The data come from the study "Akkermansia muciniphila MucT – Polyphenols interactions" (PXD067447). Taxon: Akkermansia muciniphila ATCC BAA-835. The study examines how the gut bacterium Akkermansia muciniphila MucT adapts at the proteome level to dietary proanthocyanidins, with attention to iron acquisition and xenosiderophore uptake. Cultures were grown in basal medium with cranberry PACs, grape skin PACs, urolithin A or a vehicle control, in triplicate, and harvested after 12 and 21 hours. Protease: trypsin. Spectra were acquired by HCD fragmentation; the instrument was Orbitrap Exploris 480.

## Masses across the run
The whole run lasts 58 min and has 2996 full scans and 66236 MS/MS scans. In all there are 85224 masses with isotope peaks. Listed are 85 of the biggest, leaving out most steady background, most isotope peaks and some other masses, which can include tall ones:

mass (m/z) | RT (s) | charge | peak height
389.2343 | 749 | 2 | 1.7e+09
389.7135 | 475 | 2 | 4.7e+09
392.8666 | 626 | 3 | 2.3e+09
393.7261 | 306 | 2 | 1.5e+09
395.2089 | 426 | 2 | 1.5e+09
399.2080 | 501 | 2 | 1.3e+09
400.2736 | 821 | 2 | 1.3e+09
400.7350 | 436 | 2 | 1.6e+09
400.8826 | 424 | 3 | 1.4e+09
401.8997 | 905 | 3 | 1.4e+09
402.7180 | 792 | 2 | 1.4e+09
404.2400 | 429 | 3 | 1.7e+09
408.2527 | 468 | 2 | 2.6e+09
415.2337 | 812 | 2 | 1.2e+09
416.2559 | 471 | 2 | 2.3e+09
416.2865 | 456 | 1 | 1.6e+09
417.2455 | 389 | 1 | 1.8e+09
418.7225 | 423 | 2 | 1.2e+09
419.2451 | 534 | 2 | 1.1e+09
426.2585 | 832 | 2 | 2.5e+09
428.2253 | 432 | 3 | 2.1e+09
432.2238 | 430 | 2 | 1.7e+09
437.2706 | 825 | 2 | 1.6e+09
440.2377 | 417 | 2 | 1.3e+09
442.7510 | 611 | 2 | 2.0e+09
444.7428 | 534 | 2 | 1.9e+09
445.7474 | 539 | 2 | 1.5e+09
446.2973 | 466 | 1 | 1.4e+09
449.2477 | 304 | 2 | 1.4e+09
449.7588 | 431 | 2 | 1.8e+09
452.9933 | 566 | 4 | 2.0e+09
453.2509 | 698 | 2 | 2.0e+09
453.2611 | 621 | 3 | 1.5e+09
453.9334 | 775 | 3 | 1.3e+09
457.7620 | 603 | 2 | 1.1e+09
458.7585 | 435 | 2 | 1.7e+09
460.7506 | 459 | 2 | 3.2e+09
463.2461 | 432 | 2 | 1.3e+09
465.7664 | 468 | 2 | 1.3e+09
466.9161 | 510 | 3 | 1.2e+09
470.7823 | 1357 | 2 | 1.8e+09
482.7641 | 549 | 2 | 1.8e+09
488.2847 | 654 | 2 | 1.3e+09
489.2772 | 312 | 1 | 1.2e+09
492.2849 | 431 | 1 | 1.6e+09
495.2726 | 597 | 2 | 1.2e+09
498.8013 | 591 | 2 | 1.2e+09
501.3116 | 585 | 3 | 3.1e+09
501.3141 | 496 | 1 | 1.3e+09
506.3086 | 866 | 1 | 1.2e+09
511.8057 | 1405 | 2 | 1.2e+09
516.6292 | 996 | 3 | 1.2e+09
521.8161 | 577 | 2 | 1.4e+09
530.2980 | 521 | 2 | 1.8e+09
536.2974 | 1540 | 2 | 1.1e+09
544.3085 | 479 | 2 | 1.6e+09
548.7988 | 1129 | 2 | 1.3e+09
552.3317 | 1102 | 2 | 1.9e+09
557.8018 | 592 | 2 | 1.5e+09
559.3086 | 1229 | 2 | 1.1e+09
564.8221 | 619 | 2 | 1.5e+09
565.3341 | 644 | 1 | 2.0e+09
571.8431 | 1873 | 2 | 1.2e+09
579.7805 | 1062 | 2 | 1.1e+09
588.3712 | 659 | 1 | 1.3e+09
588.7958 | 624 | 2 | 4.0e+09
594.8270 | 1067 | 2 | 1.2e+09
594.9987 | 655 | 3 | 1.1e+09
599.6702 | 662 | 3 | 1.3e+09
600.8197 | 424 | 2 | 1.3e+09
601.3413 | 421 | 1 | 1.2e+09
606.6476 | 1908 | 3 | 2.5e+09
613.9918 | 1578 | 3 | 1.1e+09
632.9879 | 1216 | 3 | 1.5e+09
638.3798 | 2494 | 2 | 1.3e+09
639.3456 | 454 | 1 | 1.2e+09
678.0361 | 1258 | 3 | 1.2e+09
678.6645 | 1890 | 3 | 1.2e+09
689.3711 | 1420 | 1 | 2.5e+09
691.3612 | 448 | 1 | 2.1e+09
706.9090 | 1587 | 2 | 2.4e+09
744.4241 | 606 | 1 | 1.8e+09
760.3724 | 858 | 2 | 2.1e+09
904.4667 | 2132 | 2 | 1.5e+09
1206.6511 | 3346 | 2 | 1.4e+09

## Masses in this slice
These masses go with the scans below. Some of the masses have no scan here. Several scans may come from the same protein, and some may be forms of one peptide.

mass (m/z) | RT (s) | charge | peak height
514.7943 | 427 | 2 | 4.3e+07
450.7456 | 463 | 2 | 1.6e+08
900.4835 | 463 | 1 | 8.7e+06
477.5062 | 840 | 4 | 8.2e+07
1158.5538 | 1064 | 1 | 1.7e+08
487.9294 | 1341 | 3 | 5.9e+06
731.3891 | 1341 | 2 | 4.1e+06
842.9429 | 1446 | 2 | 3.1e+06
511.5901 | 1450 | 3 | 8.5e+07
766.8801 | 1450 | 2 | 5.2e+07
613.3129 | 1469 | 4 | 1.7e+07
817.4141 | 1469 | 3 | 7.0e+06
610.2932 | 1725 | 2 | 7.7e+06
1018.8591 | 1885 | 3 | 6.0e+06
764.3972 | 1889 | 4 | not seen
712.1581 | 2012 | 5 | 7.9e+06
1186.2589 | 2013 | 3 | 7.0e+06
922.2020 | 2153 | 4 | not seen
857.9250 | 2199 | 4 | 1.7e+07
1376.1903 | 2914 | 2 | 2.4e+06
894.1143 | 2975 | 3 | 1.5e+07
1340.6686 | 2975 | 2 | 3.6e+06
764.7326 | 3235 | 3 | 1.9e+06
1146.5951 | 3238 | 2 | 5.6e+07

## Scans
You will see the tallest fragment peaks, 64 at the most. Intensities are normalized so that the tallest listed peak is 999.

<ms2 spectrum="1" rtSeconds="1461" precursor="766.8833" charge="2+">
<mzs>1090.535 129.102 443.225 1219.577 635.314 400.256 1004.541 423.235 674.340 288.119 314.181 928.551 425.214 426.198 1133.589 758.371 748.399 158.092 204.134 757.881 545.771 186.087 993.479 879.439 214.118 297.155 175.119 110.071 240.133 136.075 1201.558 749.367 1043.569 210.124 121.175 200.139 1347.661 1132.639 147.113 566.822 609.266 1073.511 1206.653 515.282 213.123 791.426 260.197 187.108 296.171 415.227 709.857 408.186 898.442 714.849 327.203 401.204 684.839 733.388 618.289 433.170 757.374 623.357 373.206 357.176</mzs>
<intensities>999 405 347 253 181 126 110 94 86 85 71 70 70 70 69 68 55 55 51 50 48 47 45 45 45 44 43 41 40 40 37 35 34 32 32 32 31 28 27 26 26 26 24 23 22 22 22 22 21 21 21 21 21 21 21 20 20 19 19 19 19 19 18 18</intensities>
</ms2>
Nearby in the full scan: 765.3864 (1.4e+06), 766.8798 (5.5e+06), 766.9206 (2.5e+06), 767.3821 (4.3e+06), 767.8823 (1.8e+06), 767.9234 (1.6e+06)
Call: NAKEPNMLPDTFR
Confidence: 99%
Protein: Prepilin-type N-terminal cleavage/methylation domain-containing protein (Amuc_0563, B2UPC3)
Annotation:
mz,ion
1090.535,y9
443.225,b4
1219.577,y10
635.314,y5
423.235,y3
674.340,y11++
314.181,b3
425.214,b4-H2O
426.198,b4-NH3
758.371,precursor-NH3++
748.399,y6
158.092,a2
757.881,precursor-H2O++
545.771,y9++
186.087,b2
993.479,y8
879.439,y7
297.155,b3-NH3
175.119,y1
1201.558,y10-H2O
200.139,internal AK
1347.661,y11
1073.511,y9-NH3
296.171,b3-H2O
415.227,a4
709.857,y12++
898.442,b8
618.289,y5-NH3
Probable co-eluting peptide: TADLKGGVLYDPVGK/2 at m/z 766.92, with y1 147.113, y2 204.134, b3 288.119, y4 400.256, b4 401.204, y5 515.282, y7 791.426, y10 1004.541, y11 1132.639, b11 1133.589

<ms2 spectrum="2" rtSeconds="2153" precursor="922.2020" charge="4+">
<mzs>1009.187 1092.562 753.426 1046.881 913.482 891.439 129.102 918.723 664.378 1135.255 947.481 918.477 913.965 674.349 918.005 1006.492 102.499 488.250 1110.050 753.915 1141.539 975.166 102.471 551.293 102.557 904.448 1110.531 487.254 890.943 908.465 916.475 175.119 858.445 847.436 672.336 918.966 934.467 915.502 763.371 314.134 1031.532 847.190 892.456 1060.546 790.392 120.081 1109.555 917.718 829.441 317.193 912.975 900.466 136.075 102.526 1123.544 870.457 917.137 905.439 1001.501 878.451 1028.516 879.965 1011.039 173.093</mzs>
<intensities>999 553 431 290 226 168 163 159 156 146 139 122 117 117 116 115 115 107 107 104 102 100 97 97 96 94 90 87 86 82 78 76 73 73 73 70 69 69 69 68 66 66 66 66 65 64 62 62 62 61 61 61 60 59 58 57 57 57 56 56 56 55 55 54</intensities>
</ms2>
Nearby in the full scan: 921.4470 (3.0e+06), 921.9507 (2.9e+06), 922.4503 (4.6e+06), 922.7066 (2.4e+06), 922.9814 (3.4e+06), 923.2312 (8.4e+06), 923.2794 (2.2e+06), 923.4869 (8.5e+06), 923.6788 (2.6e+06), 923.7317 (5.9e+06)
Call: no reliable match

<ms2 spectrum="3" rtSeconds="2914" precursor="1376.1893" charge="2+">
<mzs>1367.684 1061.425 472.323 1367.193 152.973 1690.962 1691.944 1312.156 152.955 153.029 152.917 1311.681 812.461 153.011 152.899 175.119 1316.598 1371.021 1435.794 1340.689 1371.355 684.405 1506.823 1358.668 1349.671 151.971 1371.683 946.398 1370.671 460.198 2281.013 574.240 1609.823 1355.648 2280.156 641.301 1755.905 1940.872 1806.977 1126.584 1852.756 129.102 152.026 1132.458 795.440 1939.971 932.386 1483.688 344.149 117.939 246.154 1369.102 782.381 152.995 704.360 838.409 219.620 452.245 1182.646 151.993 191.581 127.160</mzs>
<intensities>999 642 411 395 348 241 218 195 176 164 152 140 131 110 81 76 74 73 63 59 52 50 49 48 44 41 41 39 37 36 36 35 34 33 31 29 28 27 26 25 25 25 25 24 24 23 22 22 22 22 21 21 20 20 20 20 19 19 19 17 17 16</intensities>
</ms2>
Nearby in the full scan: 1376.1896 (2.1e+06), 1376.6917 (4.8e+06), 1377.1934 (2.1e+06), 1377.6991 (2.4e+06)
Call: EC[Propionamide]RNWWDALAPIVNAEQPDLIAR
Confidence: 70%
Protein: Prepilin-type N-terminal cleavage/methylation domain-containing protein (Amuc_0563, B2UPC3), if the peptide is right
Annotation:
mz,ion
1367.684,precursor-NH3++
1061.425,b7
472.323,y4
1367.193,precursor-H2O++
1690.962,y16
1311.681,y22++
812.461,y7
175.119,y1
1316.598,b10
1435.794,y13
684.405,y6
1506.823,y14
946.398,b6
460.198,b3
574.240,b4
1126.584,y10
1132.458,b8
795.440,y7-NH3
246.154,y2

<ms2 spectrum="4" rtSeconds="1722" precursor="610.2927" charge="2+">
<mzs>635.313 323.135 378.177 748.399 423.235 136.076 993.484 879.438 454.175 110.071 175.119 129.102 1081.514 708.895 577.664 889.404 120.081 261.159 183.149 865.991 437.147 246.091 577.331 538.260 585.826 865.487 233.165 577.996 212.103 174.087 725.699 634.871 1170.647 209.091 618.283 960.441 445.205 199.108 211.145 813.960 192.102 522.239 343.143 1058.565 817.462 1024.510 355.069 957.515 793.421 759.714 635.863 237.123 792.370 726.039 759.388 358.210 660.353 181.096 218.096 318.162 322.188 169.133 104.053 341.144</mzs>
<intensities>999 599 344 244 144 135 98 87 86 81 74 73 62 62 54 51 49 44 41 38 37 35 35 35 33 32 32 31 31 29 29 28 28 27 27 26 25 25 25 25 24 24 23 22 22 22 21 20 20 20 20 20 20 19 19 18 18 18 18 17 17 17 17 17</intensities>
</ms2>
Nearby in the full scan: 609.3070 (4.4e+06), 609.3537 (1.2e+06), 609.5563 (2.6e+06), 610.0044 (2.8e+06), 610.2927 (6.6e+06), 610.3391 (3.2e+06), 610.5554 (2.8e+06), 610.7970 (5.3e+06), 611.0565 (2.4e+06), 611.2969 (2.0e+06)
Compared with scan 1, this peptide measures about 313.18 Da lighter. The peaks in common include scan 1's y1, y3, y5, y6, y7 and y8.
Call: EPNMLPDTFR
Confidence: 99%
Protein: Prepilin-type N-terminal cleavage/methylation domain-containing protein (Amuc_0563, B2UPC3)
Annotation:
mz,ion
635.313,y5
323.135,b3-H2O
748.399,y6
423.235,y3
993.484,y8
879.438,y7
454.175,b4-H2O
175.119,y1
120.081,immonium F
183.149,internal LP-CO
246.091,internal NM
538.260,y4
212.103,internal PN
209.091,b2-H2O
618.283,y5-NH3
199.108,a2
211.145,internal LP
343.143,internal PNM
218.096,internal NM-CO
318.162,y5++
322.188,y2
104.053,immonium M
341.144,b3

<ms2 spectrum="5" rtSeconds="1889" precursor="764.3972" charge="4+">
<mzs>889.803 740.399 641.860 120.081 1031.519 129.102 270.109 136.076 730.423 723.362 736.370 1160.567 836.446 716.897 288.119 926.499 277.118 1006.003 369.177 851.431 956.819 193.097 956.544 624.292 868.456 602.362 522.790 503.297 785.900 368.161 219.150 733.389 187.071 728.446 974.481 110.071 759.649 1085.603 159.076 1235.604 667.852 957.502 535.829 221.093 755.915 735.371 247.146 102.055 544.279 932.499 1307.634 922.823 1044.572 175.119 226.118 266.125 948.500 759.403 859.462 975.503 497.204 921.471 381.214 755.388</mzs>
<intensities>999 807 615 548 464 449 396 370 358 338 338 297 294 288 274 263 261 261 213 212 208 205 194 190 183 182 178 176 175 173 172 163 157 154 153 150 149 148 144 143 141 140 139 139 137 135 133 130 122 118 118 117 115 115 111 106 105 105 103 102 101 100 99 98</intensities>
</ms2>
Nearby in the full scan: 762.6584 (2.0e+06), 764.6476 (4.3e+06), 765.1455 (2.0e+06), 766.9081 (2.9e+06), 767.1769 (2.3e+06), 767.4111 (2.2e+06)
Call: HQGGIMVLYADGKISPVEDPTLNKVTQGS
Confidence: 90%
Protein: Prepilin-type N-terminal cleavage/methylation domain-containing protein (Amuc_0563, B2UPC3)
Annotation:
mz,ion
136.076,immonium Y
723.362,b7
836.446,b8
926.499,y18-H2O++
1006.003,b19++
624.292,b6
522.790,y10++
785.900,b15++
733.389,y7
110.071,immonium H
102.055,immonium E
1044.572,y10
266.125,b2
948.500,b18++

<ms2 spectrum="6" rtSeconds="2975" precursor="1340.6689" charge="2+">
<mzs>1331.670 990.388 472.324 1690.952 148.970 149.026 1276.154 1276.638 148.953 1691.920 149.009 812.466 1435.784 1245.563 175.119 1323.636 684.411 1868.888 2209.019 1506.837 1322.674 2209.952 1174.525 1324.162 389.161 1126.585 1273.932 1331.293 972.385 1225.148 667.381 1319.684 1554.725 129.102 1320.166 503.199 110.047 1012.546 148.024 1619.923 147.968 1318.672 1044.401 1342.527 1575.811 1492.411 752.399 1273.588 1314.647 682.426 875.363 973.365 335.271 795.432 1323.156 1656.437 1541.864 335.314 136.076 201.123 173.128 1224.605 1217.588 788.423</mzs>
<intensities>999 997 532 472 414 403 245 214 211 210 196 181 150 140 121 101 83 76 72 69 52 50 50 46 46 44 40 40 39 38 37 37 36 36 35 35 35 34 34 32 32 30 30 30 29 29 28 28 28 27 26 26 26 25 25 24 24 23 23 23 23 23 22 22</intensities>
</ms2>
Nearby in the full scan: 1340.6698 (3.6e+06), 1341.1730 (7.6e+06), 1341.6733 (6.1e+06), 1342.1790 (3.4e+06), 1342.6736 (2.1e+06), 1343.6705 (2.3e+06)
Call: ECRNWWDALAPIVNAEQPDLIAR
Confidence: 99%
Protein: Prepilin-type N-terminal cleavage/methylation domain-containing protein (Amuc_0563, B2UPC3)
Annotation:
mz,ion
1331.670,precursor-H2O++
990.388,b7
472.324,y4
1690.952,y16
1276.154,y22++
812.466,y7
1435.784,y13
1245.563,b10
175.119,y1
684.411,y6
1868.888,b16
2209.019,b19
1506.837,y14
1174.525,b9
389.161,b3
1126.585,y10
972.385,b7-H2O
667.381,y6-NH3
1554.725,b13
503.199,b4
1012.546,y9
1619.923,y15
1044.401,b8-NH3
875.363,b6
973.365,b7-NH3
795.432,y7-NH3

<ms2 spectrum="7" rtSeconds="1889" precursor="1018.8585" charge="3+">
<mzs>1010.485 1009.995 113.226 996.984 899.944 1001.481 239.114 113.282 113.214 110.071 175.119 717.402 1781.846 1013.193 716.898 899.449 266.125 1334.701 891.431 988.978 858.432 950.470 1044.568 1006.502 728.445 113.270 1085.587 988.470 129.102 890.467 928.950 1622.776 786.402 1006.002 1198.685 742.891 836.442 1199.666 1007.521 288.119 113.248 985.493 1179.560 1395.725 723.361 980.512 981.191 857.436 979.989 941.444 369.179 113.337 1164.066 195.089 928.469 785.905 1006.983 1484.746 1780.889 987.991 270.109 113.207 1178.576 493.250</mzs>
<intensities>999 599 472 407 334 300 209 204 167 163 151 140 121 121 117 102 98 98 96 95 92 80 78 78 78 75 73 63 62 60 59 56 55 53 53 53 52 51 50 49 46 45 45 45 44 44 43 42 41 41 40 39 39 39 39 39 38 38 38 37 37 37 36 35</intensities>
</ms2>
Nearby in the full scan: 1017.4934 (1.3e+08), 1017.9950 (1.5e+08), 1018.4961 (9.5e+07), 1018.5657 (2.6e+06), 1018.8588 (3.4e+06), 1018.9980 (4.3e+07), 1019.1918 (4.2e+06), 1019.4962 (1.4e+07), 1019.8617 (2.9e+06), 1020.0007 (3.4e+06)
Same neutral mass as scan 5, at another charge and at about the same time. Shared peaks include scan 5's b2, b7, b8, b15++, b19++ and y10.
Call: HQGGIMVLYADGKISPVEDPTLNKVTQGS
Confidence: 90%
Protein: Prepilin-type N-terminal cleavage/methylation domain-containing protein (Amuc_0563, B2UPC3)
Annotation:
mz,ion
996.984,b19-H2O++
110.071,immonium H
1013.193,precursor-NH3+++
266.125,b2
1044.568,y10
1006.502,b19++ iso1
786.402,y15++
1006.002,b19++
742.891,y14++
836.442,b8
723.361,b7
785.905,b15++
1484.746,y14
493.250,b5

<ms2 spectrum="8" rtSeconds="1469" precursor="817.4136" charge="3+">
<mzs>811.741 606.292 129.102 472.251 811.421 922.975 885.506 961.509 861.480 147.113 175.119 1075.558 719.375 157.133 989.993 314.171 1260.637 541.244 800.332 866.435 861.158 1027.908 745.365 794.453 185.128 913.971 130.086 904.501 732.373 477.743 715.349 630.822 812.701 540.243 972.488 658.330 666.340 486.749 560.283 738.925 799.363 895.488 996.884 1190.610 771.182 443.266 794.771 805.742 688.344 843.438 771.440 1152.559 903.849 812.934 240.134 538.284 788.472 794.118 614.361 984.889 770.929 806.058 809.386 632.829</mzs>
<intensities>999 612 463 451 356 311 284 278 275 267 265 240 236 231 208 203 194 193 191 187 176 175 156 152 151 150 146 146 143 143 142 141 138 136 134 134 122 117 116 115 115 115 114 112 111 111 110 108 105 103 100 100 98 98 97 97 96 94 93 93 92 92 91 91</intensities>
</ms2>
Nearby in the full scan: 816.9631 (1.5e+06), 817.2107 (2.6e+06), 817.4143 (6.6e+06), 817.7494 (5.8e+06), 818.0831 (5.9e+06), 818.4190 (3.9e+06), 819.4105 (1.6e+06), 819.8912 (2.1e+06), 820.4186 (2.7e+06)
Call: RISDWGKEFAGQNGGKLPSSGMK
Confidence: 99%
Protein: Prepilin-type N-terminal cleavage/methylation domain-containing protein (Amuc_0563, B2UPC3)
Annotation:
mz,ion
811.741,precursor-NH3+++
606.292,y6
129.102,y1-H2O
472.251,b4
922.975,b17++
961.509,y10
147.113,y1
1075.558,y11
719.375,y7
989.993,y19++
1260.637,y13
866.435,b16++
745.365,b13++
913.971,b17-H2O++
130.086,y1-NH3
904.501,y9
477.743,b8-H2O++
715.349,b6
630.822,y13++
972.488,b8
658.330,b5
666.340,y14++
486.749,b8++
560.283,b9++
688.344,b12++
843.438,b7
1152.559,b22++
538.284,y11++

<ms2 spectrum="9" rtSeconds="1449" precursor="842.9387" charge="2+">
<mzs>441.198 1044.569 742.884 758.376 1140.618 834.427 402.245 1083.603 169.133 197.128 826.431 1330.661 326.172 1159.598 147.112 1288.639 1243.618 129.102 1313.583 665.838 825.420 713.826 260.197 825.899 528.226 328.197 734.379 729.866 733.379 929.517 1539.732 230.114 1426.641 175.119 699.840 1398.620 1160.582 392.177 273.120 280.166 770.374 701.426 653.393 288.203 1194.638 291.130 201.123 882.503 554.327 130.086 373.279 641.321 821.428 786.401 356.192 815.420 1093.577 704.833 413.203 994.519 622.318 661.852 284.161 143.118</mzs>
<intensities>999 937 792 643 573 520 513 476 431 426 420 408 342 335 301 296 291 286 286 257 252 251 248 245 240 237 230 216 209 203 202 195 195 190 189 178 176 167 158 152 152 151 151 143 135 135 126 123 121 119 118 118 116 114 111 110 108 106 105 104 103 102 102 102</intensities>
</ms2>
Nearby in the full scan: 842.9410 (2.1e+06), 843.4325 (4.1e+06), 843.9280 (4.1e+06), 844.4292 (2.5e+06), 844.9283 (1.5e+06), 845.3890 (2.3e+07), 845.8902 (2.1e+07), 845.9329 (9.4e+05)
Relative to scan 7, this peptide measures about 1369.69 Da lighter. Shared peaks include scan 7's y10, y14++ and y15++.
Call: ISPVEDPTLNKVTQGS
Confidence: 98%
Protein: Prepilin-type N-terminal cleavage/methylation domain-containing protein (Amuc_0563, B2UPC3)
Annotation:
mz,ion
441.198,internal PVED
1044.569,y10
742.884,y14++
834.427,precursor-NH3++
326.172,internal PVE
1159.598,y11
1288.639,y12
733.379,y7
392.177,y4
273.120,y3-H2O
280.166,b3-H2O
1194.638,b11
291.130,y3
201.123,b2
554.327,internal PTLNK
786.401,y15++
413.203,internal SPVE
284.161,internal SPV

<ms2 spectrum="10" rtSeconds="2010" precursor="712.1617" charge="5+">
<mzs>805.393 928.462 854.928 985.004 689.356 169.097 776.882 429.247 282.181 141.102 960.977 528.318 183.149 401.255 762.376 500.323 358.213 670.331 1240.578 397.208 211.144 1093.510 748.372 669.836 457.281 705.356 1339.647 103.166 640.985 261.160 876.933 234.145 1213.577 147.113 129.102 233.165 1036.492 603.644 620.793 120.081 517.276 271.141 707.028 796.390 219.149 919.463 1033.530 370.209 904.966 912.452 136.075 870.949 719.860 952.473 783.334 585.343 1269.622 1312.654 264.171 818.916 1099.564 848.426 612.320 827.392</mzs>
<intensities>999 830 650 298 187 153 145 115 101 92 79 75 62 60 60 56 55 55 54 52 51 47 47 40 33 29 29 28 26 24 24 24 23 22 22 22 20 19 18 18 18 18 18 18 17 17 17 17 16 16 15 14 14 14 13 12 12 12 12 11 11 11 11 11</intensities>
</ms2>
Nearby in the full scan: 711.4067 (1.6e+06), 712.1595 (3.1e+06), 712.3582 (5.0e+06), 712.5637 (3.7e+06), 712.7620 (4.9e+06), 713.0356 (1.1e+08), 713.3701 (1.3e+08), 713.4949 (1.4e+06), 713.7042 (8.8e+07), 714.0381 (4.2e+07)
Call: NDKRPEILGAEDANLPAGPDTISYTSWLDNRK
Confidence: 90%
Protein: Prepilin-type N-terminal cleavage/methylation domain-containing protein (Amuc_0563, B2UPC3)
Annotation:
mz,ion
960.977,y17++
762.376,b14++
670.331,b12++ iso1
669.836,b12++
705.356,b13++
640.985,y17+++
876.933,y15++
147.113,y1
129.102,y1-H2O
912.452,y16++
136.075,immonium Y
952.473,y17-NH3++
1269.622,y10
818.916,b15++
848.426,y14++
612.320,b11++

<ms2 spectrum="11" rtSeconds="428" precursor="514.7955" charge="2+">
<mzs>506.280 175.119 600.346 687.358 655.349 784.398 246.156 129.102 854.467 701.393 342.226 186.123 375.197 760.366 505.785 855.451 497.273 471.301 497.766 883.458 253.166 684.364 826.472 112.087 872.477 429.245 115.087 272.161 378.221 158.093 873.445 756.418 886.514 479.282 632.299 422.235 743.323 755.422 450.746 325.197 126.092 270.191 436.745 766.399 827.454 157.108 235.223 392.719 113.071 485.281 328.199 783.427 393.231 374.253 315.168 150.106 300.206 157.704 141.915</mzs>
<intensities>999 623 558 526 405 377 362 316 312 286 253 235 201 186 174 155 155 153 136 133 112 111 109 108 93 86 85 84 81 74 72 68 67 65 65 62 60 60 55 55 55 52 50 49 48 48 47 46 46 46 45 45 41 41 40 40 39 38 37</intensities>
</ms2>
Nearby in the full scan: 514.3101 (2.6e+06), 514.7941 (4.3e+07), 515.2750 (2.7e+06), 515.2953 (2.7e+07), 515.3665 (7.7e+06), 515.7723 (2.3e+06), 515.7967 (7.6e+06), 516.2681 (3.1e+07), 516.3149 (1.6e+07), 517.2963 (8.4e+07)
Call: KGRPMNVAR
Confidence: 99%
Protein: Prepilin-type N-terminal cleavage/methylation domain-containing protein (Amuc_0563, B2UPC3)
Annotation:
mz,ion
506.280,precursor-NH3++
175.119,y1
687.358,y6
246.156,y2
854.467,b8
342.226,b3
186.123,b2
505.785,precursor-H2O++
883.458,y8-NH3
684.364,b6
826.472,a8
112.087,immonium R-NH3
158.093,y1-NH3
422.235,y7++
450.746,y8++
325.197,b3-NH3
766.399,b7-NH3
157.108,y1-H2O
328.199,y3-NH3
783.427,b7
Probable co-eluting peptide: LRQAADEAR/2 at m/z 515.28, with b2 270.191, y3 375.197, y6 632.299, b6 655.349, b7 784.398

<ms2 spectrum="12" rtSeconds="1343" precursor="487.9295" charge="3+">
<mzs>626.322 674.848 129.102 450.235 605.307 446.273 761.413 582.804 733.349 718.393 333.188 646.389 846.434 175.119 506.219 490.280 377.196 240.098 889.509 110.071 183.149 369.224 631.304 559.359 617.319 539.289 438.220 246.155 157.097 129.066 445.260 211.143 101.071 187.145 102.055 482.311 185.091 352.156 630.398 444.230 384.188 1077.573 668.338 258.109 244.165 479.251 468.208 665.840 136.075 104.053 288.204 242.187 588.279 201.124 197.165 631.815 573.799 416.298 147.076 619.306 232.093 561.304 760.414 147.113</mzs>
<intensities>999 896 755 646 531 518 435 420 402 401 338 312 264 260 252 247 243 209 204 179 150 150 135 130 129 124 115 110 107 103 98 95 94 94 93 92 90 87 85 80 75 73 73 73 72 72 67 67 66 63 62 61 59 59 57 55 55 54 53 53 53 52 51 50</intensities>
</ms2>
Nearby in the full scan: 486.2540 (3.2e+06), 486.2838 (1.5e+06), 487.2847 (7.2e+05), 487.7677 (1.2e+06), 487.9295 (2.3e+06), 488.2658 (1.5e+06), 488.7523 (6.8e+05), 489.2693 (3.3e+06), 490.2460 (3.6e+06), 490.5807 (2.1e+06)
Call: LPSSGMKDSLLSAR
Confidence: 99%
Protein: Prepilin-type N-terminal cleavage/methylation domain-containing protein (Amuc_0563, B2UPC3)
Annotation:
mz,ion
626.322,y12++
674.848,y13++
450.235,y13+++
446.273,y4
761.413,y7
582.804,y11++
333.188,y3
646.389,y6
175.119,y1
889.509,y8
183.149,a2
559.359,y5
617.319,y12-H2O++
539.289,y10++
246.155,y2
157.097,internal PS-CO
445.260,y8++
211.143,b2
185.091,internal PS
1077.573,y10
665.840,y13-H2O++
104.053,immonium M
588.279,internal PSSGMK
201.124,internal SL
573.799,y11-H2O++
232.093,internal SSG
Probable co-eluting peptide: KLNIPCMR/2 at m/z 487.77, with b2 242.187, y4 506.219, y5 619.306, y6 733.349, y7 846.434

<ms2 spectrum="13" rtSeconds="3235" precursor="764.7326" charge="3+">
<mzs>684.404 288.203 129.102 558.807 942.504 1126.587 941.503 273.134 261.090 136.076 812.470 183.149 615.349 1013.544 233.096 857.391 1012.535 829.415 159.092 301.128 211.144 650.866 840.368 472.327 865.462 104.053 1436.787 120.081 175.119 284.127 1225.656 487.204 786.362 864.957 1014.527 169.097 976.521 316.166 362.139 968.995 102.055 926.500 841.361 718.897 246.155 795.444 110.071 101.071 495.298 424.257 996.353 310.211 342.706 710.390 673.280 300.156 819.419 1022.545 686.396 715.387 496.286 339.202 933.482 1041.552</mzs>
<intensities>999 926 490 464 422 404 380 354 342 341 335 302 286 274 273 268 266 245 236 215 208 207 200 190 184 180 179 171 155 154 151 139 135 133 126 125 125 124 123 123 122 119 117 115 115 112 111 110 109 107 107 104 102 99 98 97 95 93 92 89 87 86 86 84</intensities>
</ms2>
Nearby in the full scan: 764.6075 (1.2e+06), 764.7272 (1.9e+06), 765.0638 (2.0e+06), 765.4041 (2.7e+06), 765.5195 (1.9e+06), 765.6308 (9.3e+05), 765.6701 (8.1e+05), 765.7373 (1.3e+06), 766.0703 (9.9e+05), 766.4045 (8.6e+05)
Relative to scan 6, the neutral mass is about 388.15 Da lighter. Recurring here: scan 6's y1, y4, y6, y7, y9 and y10. Moved by the same mass: that scan's b6 to 487.204 (b3 here), b9 to 786.362 (b6 here).
Call: NWWDALAPIVNAEQPDLIAR
Confidence: 99%
Protein: Prepilin-type N-terminal cleavage/methylation domain-containing protein (Amuc_0563, B2UPC3)
Annotation:
mz,ion
684.404,y6
942.504,y8 iso1
1126.587,y10
941.503,y8
273.134,a2
812.470,y7
1013.544,y9 iso1
857.391,b7
1012.535,y9
159.092,immonium W
301.128,b2
840.368,b7-NH3
472.327,y4
175.119,y1
1225.656,y11
487.204,b3
786.362,b6
102.055,immonium E
246.155,y2
795.444,y7-NH3
101.071,immonium Q
424.257,internal PIVN
310.211,internal PIV
342.706,y6++
673.280,b5
300.156,internal DAL

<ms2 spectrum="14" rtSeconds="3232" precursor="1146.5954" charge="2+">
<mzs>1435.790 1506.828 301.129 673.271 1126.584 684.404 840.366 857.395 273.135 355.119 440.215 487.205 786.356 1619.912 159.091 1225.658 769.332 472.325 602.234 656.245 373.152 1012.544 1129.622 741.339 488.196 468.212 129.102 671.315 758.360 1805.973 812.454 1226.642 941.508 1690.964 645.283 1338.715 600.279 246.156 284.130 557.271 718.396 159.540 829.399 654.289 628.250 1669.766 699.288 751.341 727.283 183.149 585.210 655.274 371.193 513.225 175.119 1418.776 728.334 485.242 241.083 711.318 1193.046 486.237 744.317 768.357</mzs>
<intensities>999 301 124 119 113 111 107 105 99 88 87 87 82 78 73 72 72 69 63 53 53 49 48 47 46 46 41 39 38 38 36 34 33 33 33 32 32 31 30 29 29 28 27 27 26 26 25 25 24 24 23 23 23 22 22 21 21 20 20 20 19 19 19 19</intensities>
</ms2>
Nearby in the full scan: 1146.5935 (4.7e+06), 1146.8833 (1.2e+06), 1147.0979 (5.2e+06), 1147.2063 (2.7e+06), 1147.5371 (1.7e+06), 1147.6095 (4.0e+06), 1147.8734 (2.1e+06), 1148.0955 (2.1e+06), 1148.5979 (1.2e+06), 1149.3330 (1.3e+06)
The same neutral mass as scan 13, in a different charge state and at about the same time. Shared peaks include scan 13's y2, y4, y6, y7, y8, y9, y10 and y11.
Call: NWWDALAPIVNAEQPDLIAR
Confidence: 99%
Protein: Prepilin-type N-terminal cleavage/methylation domain-containing protein (Amuc_0563, B2UPC3)
Annotation:
mz,ion
1435.790,y13
1506.828,y14
301.129,b2
673.271,b5
1126.584,y10
684.404,y6
840.366,b7-NH3
857.395,b7
273.135,a2
487.205,b3
786.356,b6
1619.912,y15
159.091,immonium W
1225.658,y11
769.332,b6-NH3
472.325,y4
602.234,b4
656.245,b5-NH3
373.152,internal WDA
1012.544,y9
488.196,internal WWD
758.360,a6
1805.973,y17
812.454,y7
941.508,y8
1690.964,y16
246.156,y2
718.396,y13++
829.399,a7
585.210,b4-NH3
371.193,internal DALA
175.119,y1
1418.776,y13-NH3
486.237,internal WDAL
768.357,b6-H2O

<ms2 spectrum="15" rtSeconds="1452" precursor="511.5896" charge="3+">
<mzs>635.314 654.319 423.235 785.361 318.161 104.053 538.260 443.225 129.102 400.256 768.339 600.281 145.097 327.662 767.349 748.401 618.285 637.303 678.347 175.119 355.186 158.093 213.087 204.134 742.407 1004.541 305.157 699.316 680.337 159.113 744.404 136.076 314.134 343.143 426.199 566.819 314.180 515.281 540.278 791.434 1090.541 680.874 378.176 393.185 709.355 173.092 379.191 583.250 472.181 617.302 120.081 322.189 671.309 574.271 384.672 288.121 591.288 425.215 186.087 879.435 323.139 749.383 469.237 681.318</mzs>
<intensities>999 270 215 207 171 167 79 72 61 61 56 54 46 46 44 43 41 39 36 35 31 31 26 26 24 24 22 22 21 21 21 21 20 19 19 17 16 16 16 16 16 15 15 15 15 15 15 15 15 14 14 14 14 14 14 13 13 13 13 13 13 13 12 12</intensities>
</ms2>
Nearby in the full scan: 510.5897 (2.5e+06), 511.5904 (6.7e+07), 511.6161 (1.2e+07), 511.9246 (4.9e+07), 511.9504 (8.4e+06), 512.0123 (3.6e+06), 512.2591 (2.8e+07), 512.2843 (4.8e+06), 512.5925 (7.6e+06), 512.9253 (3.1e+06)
Same neutral mass as scan 1, at another charge and at about the same time. The peaks in common include scan 1's b3, b4, y1, y3, y5, y6, y7 and y9.
Call: NAKEPNMLPDTFR
Confidence: 99%
Protein: Prepilin-type N-terminal cleavage/methylation domain-containing protein (Amuc_0563, B2UPC3)
Annotation:
mz,ion
635.314,y5
654.319,b6
423.235,y3
785.361,b7
318.161,y5++
104.053,immonium M
538.260,y4
443.225,b4
768.339,b7-NH3
327.662,b6++
767.349,b7-H2O
748.401,y6
618.285,y5-NH3
175.119,y1
158.093,a2
213.087,internal PD
305.157,y2-NH3
314.134,internal PDT
343.143,internal PNM
426.199,b4-NH3
314.180,b3
540.278,b5
1090.541,y9
393.185,b7++
617.302,y5-H2O
120.081,immonium F
322.189,y2
671.309,b12-NH3++
384.672,b7-NH3++
425.215,b4-H2O
186.087,b2
879.435,y7
469.237,internal KEPN
Probable co-eluting peptide: TADLKGGVLYDPVGK/3 at m/z 511.62, with b2 173.092, y2 204.134, b3 288.121, y4 400.256, y5 515.281, y6 678.347, b8 742.407, y7 791.434, y10 1004.541

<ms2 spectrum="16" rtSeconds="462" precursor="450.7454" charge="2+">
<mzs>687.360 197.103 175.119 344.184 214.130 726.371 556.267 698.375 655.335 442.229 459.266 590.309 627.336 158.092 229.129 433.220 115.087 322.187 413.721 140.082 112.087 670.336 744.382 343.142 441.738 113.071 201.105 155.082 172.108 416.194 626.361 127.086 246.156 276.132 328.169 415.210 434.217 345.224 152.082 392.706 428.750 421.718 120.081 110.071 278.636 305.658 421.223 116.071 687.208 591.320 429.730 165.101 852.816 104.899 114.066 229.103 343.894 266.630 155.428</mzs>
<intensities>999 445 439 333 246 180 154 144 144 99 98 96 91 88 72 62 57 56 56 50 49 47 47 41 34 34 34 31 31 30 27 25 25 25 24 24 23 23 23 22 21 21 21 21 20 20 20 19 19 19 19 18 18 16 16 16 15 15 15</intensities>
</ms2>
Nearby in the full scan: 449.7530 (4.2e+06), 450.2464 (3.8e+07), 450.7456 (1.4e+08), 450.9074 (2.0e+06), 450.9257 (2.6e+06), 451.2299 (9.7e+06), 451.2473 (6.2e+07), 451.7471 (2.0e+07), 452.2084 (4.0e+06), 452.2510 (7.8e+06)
Against scan 11, this peptide measures about 128.10 Da lighter. The peaks in common include scan 11's y1, y2 and y6. Moved by the same mass: that scan's b3 to 214.130 (b2 here), b6 to 556.267 (b5 here), b7 to 655.335 (b6 here), b8 to 726.371 (b7 here).
Call: GRPMNVAR
Confidence: 99%
Protein: Prepilin-type N-terminal cleavage/methylation domain-containing protein (Amuc_0563, B2UPC3)
Annotation:
mz,ion
687.360,y6
197.103,b2-NH3
175.119,y1
344.184,y6++
214.130,b2
726.371,b7
556.267,b5
698.375,a7
655.335,b6
459.266,y4
590.309,y5
627.336,a6
158.092,y1-NH3
229.129,y2-NH3
413.721,y7-NH3++
112.087,immonium R-NH3
670.336,y6-NH3
343.142,internal PMN
441.738,precursor-H2O++
416.194,internal MNVA
246.156,y2
328.169,b6++
345.224,y3
278.636,b5++

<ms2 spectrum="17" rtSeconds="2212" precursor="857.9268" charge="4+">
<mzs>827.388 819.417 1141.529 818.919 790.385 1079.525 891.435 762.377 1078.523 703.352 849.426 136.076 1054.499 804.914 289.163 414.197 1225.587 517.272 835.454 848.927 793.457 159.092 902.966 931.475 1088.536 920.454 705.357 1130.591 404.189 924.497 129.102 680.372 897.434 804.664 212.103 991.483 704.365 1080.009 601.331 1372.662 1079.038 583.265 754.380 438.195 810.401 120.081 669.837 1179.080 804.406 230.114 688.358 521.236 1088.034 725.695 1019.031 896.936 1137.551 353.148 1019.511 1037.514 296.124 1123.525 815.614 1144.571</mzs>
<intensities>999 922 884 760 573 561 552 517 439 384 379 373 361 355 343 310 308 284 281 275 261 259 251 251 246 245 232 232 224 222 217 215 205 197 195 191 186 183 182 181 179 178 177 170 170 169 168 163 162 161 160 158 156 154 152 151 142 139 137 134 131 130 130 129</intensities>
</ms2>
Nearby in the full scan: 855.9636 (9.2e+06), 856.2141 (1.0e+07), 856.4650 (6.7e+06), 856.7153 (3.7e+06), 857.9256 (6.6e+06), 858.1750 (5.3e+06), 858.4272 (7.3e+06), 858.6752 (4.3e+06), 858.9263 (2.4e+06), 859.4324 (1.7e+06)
Relative to scan 10, this peptide measures about 128.09 Da lighter. Recurring here: that scan's b12++, b13++, b14++ and b15++. Shifted by that mass, divided by the ion's charge: scan 10's y10 to 1141.529 (y9 here), y17++ to 896.936 (y16++ here).
Call: NDKRPEILGAEDANLPAGPDTISYTSWLDNR
Confidence: 99%
Protein: Prepilin-type N-terminal cleavage/methylation domain-containing protein (Amuc_0563, B2UPC3)
Annotation:
mz,ion
819.417,b15++ iso1
1141.529,y9
818.919,b15++
790.385,y6
1079.525,b21-NH3++
891.435,y7
762.377,b14++
703.352,y5
136.076,immonium Y
1054.499,y8
289.163,y2
414.197,internal DANL
517.272,y4
159.092,immonium W
902.966,b17++
931.475,b18++
1088.536,b21++ iso1
705.357,b13++
404.189,y3
897.434,y16++ iso1
1079.038,b21-H2O++
438.195,internal PAGPD
810.401,b15-NH3++
669.837,b12++
1088.034,b21++
725.695,b21+++
896.936,y16++
1037.514,b20++
1123.525,y9-H2O
1144.571,b22++
Probable co-eluting peptide: QTLFFSATMSPEISR/2 at m/z 857.92, with b2 230.114, y5 601.331, y8 920.454, y9 991.483, y10 1078.523, y11 1225.587, y12 1372.662

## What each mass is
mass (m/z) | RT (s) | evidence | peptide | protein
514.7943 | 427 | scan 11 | KGRPMNVAR | Prepilin-type N-terminal cleavage/methylation domain-containing protein (B2UPC3)
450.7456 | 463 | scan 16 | GRPMNVAR | Prepilin-type N-terminal cleavage/methylation domain-containing protein (B2UPC3)
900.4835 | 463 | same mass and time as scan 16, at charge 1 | GRPMNVAR | Prepilin-type N-terminal cleavage/methylation domain-containing protein (B2UPC3)
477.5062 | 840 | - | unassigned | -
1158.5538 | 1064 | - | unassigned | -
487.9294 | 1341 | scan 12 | LPSSGMKDSLLSAR | Prepilin-type N-terminal cleavage/methylation domain-containing protein (B2UPC3)
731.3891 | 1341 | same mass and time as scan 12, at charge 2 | LPSSGMKDSLLSAR | Prepilin-type N-terminal cleavage/methylation domain-containing protein (B2UPC3)
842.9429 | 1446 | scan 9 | ISPVEDPTLNKVTQGS | Prepilin-type N-terminal cleavage/methylation domain-containing protein (B2UPC3)
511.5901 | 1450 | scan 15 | NAKEPNMLPDTFR | Prepilin-type N-terminal cleavage/methylation domain-containing protein (B2UPC3)
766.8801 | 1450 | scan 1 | NAKEPNMLPDTFR | Prepilin-type N-terminal cleavage/methylation domain-containing protein (B2UPC3)
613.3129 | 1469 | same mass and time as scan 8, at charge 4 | RISDWGKEFAGQNGGKLPSSGMK | Prepilin-type N-terminal cleavage/methylation domain-containing protein (B2UPC3)
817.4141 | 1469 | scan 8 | RISDWGKEFAGQNGGKLPSSGMK | Prepilin-type N-terminal cleavage/methylation domain-containing protein (B2UPC3)
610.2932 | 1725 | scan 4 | EPNMLPDTFR | Prepilin-type N-terminal cleavage/methylation domain-containing protein (B2UPC3)
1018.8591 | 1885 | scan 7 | HQGGIMVLYADGKISPVEDPTLNKVTQGS | Prepilin-type N-terminal cleavage/methylation domain-containing protein (B2UPC3)
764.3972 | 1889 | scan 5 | HQGGIMVLYADGKISPVEDPTLNKVTQGS | Prepilin-type N-terminal cleavage/methylation domain-containing protein (B2UPC3)
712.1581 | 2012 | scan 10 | NDKRPEILGAEDANLPAGPDTISYTSWLDNRK | Prepilin-type N-terminal cleavage/methylation domain-containing protein (B2UPC3)
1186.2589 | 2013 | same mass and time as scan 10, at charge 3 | NDKRPEILGAEDANLPAGPDTISYTSWLDNRK | Prepilin-type N-terminal cleavage/methylation domain-containing protein (B2UPC3)
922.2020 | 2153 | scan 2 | unassigned | -
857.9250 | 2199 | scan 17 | NDKRPEILGAEDANLPAGPDTISYTSWLDNR | Prepilin-type N-terminal cleavage/methylation domain-containing protein (B2UPC3)
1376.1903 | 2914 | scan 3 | EC[Propionamide]RNWWDALAPIVNAEQPDLIAR (uncertain) | Prepilin-type N-terminal cleavage/methylation domain-containing protein (B2UPC3), if the peptide is right
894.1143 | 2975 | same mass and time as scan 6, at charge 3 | ECRNWWDALAPIVNAEQPDLIAR | Prepilin-type N-terminal cleavage/methylation domain-containing protein (B2UPC3)
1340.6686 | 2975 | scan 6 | ECRNWWDALAPIVNAEQPDLIAR | Prepilin-type N-terminal cleavage/methylation domain-containing protein (B2UPC3)
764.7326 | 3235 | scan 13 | NWWDALAPIVNAEQPDLIAR | Prepilin-type N-terminal cleavage/methylation domain-containing protein (B2UPC3)
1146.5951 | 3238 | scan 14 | NWWDALAPIVNAEQPDLIAR | Prepilin-type N-terminal cleavage/methylation domain-containing protein (B2UPC3)

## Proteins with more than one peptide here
- Scans 1, 4, 5, 6, 7, 8, 9, 10, 11, 12, 13, 14, 15, 16 and 17: 12 peptides of Prepilin-type N-terminal cleavage/methylation domain-containing protein (Amuc_0563, B2UPC3). These scans cover residues 54-119, 122-161 and 199-227 of its 227 residues. Scan 3 may belong here too.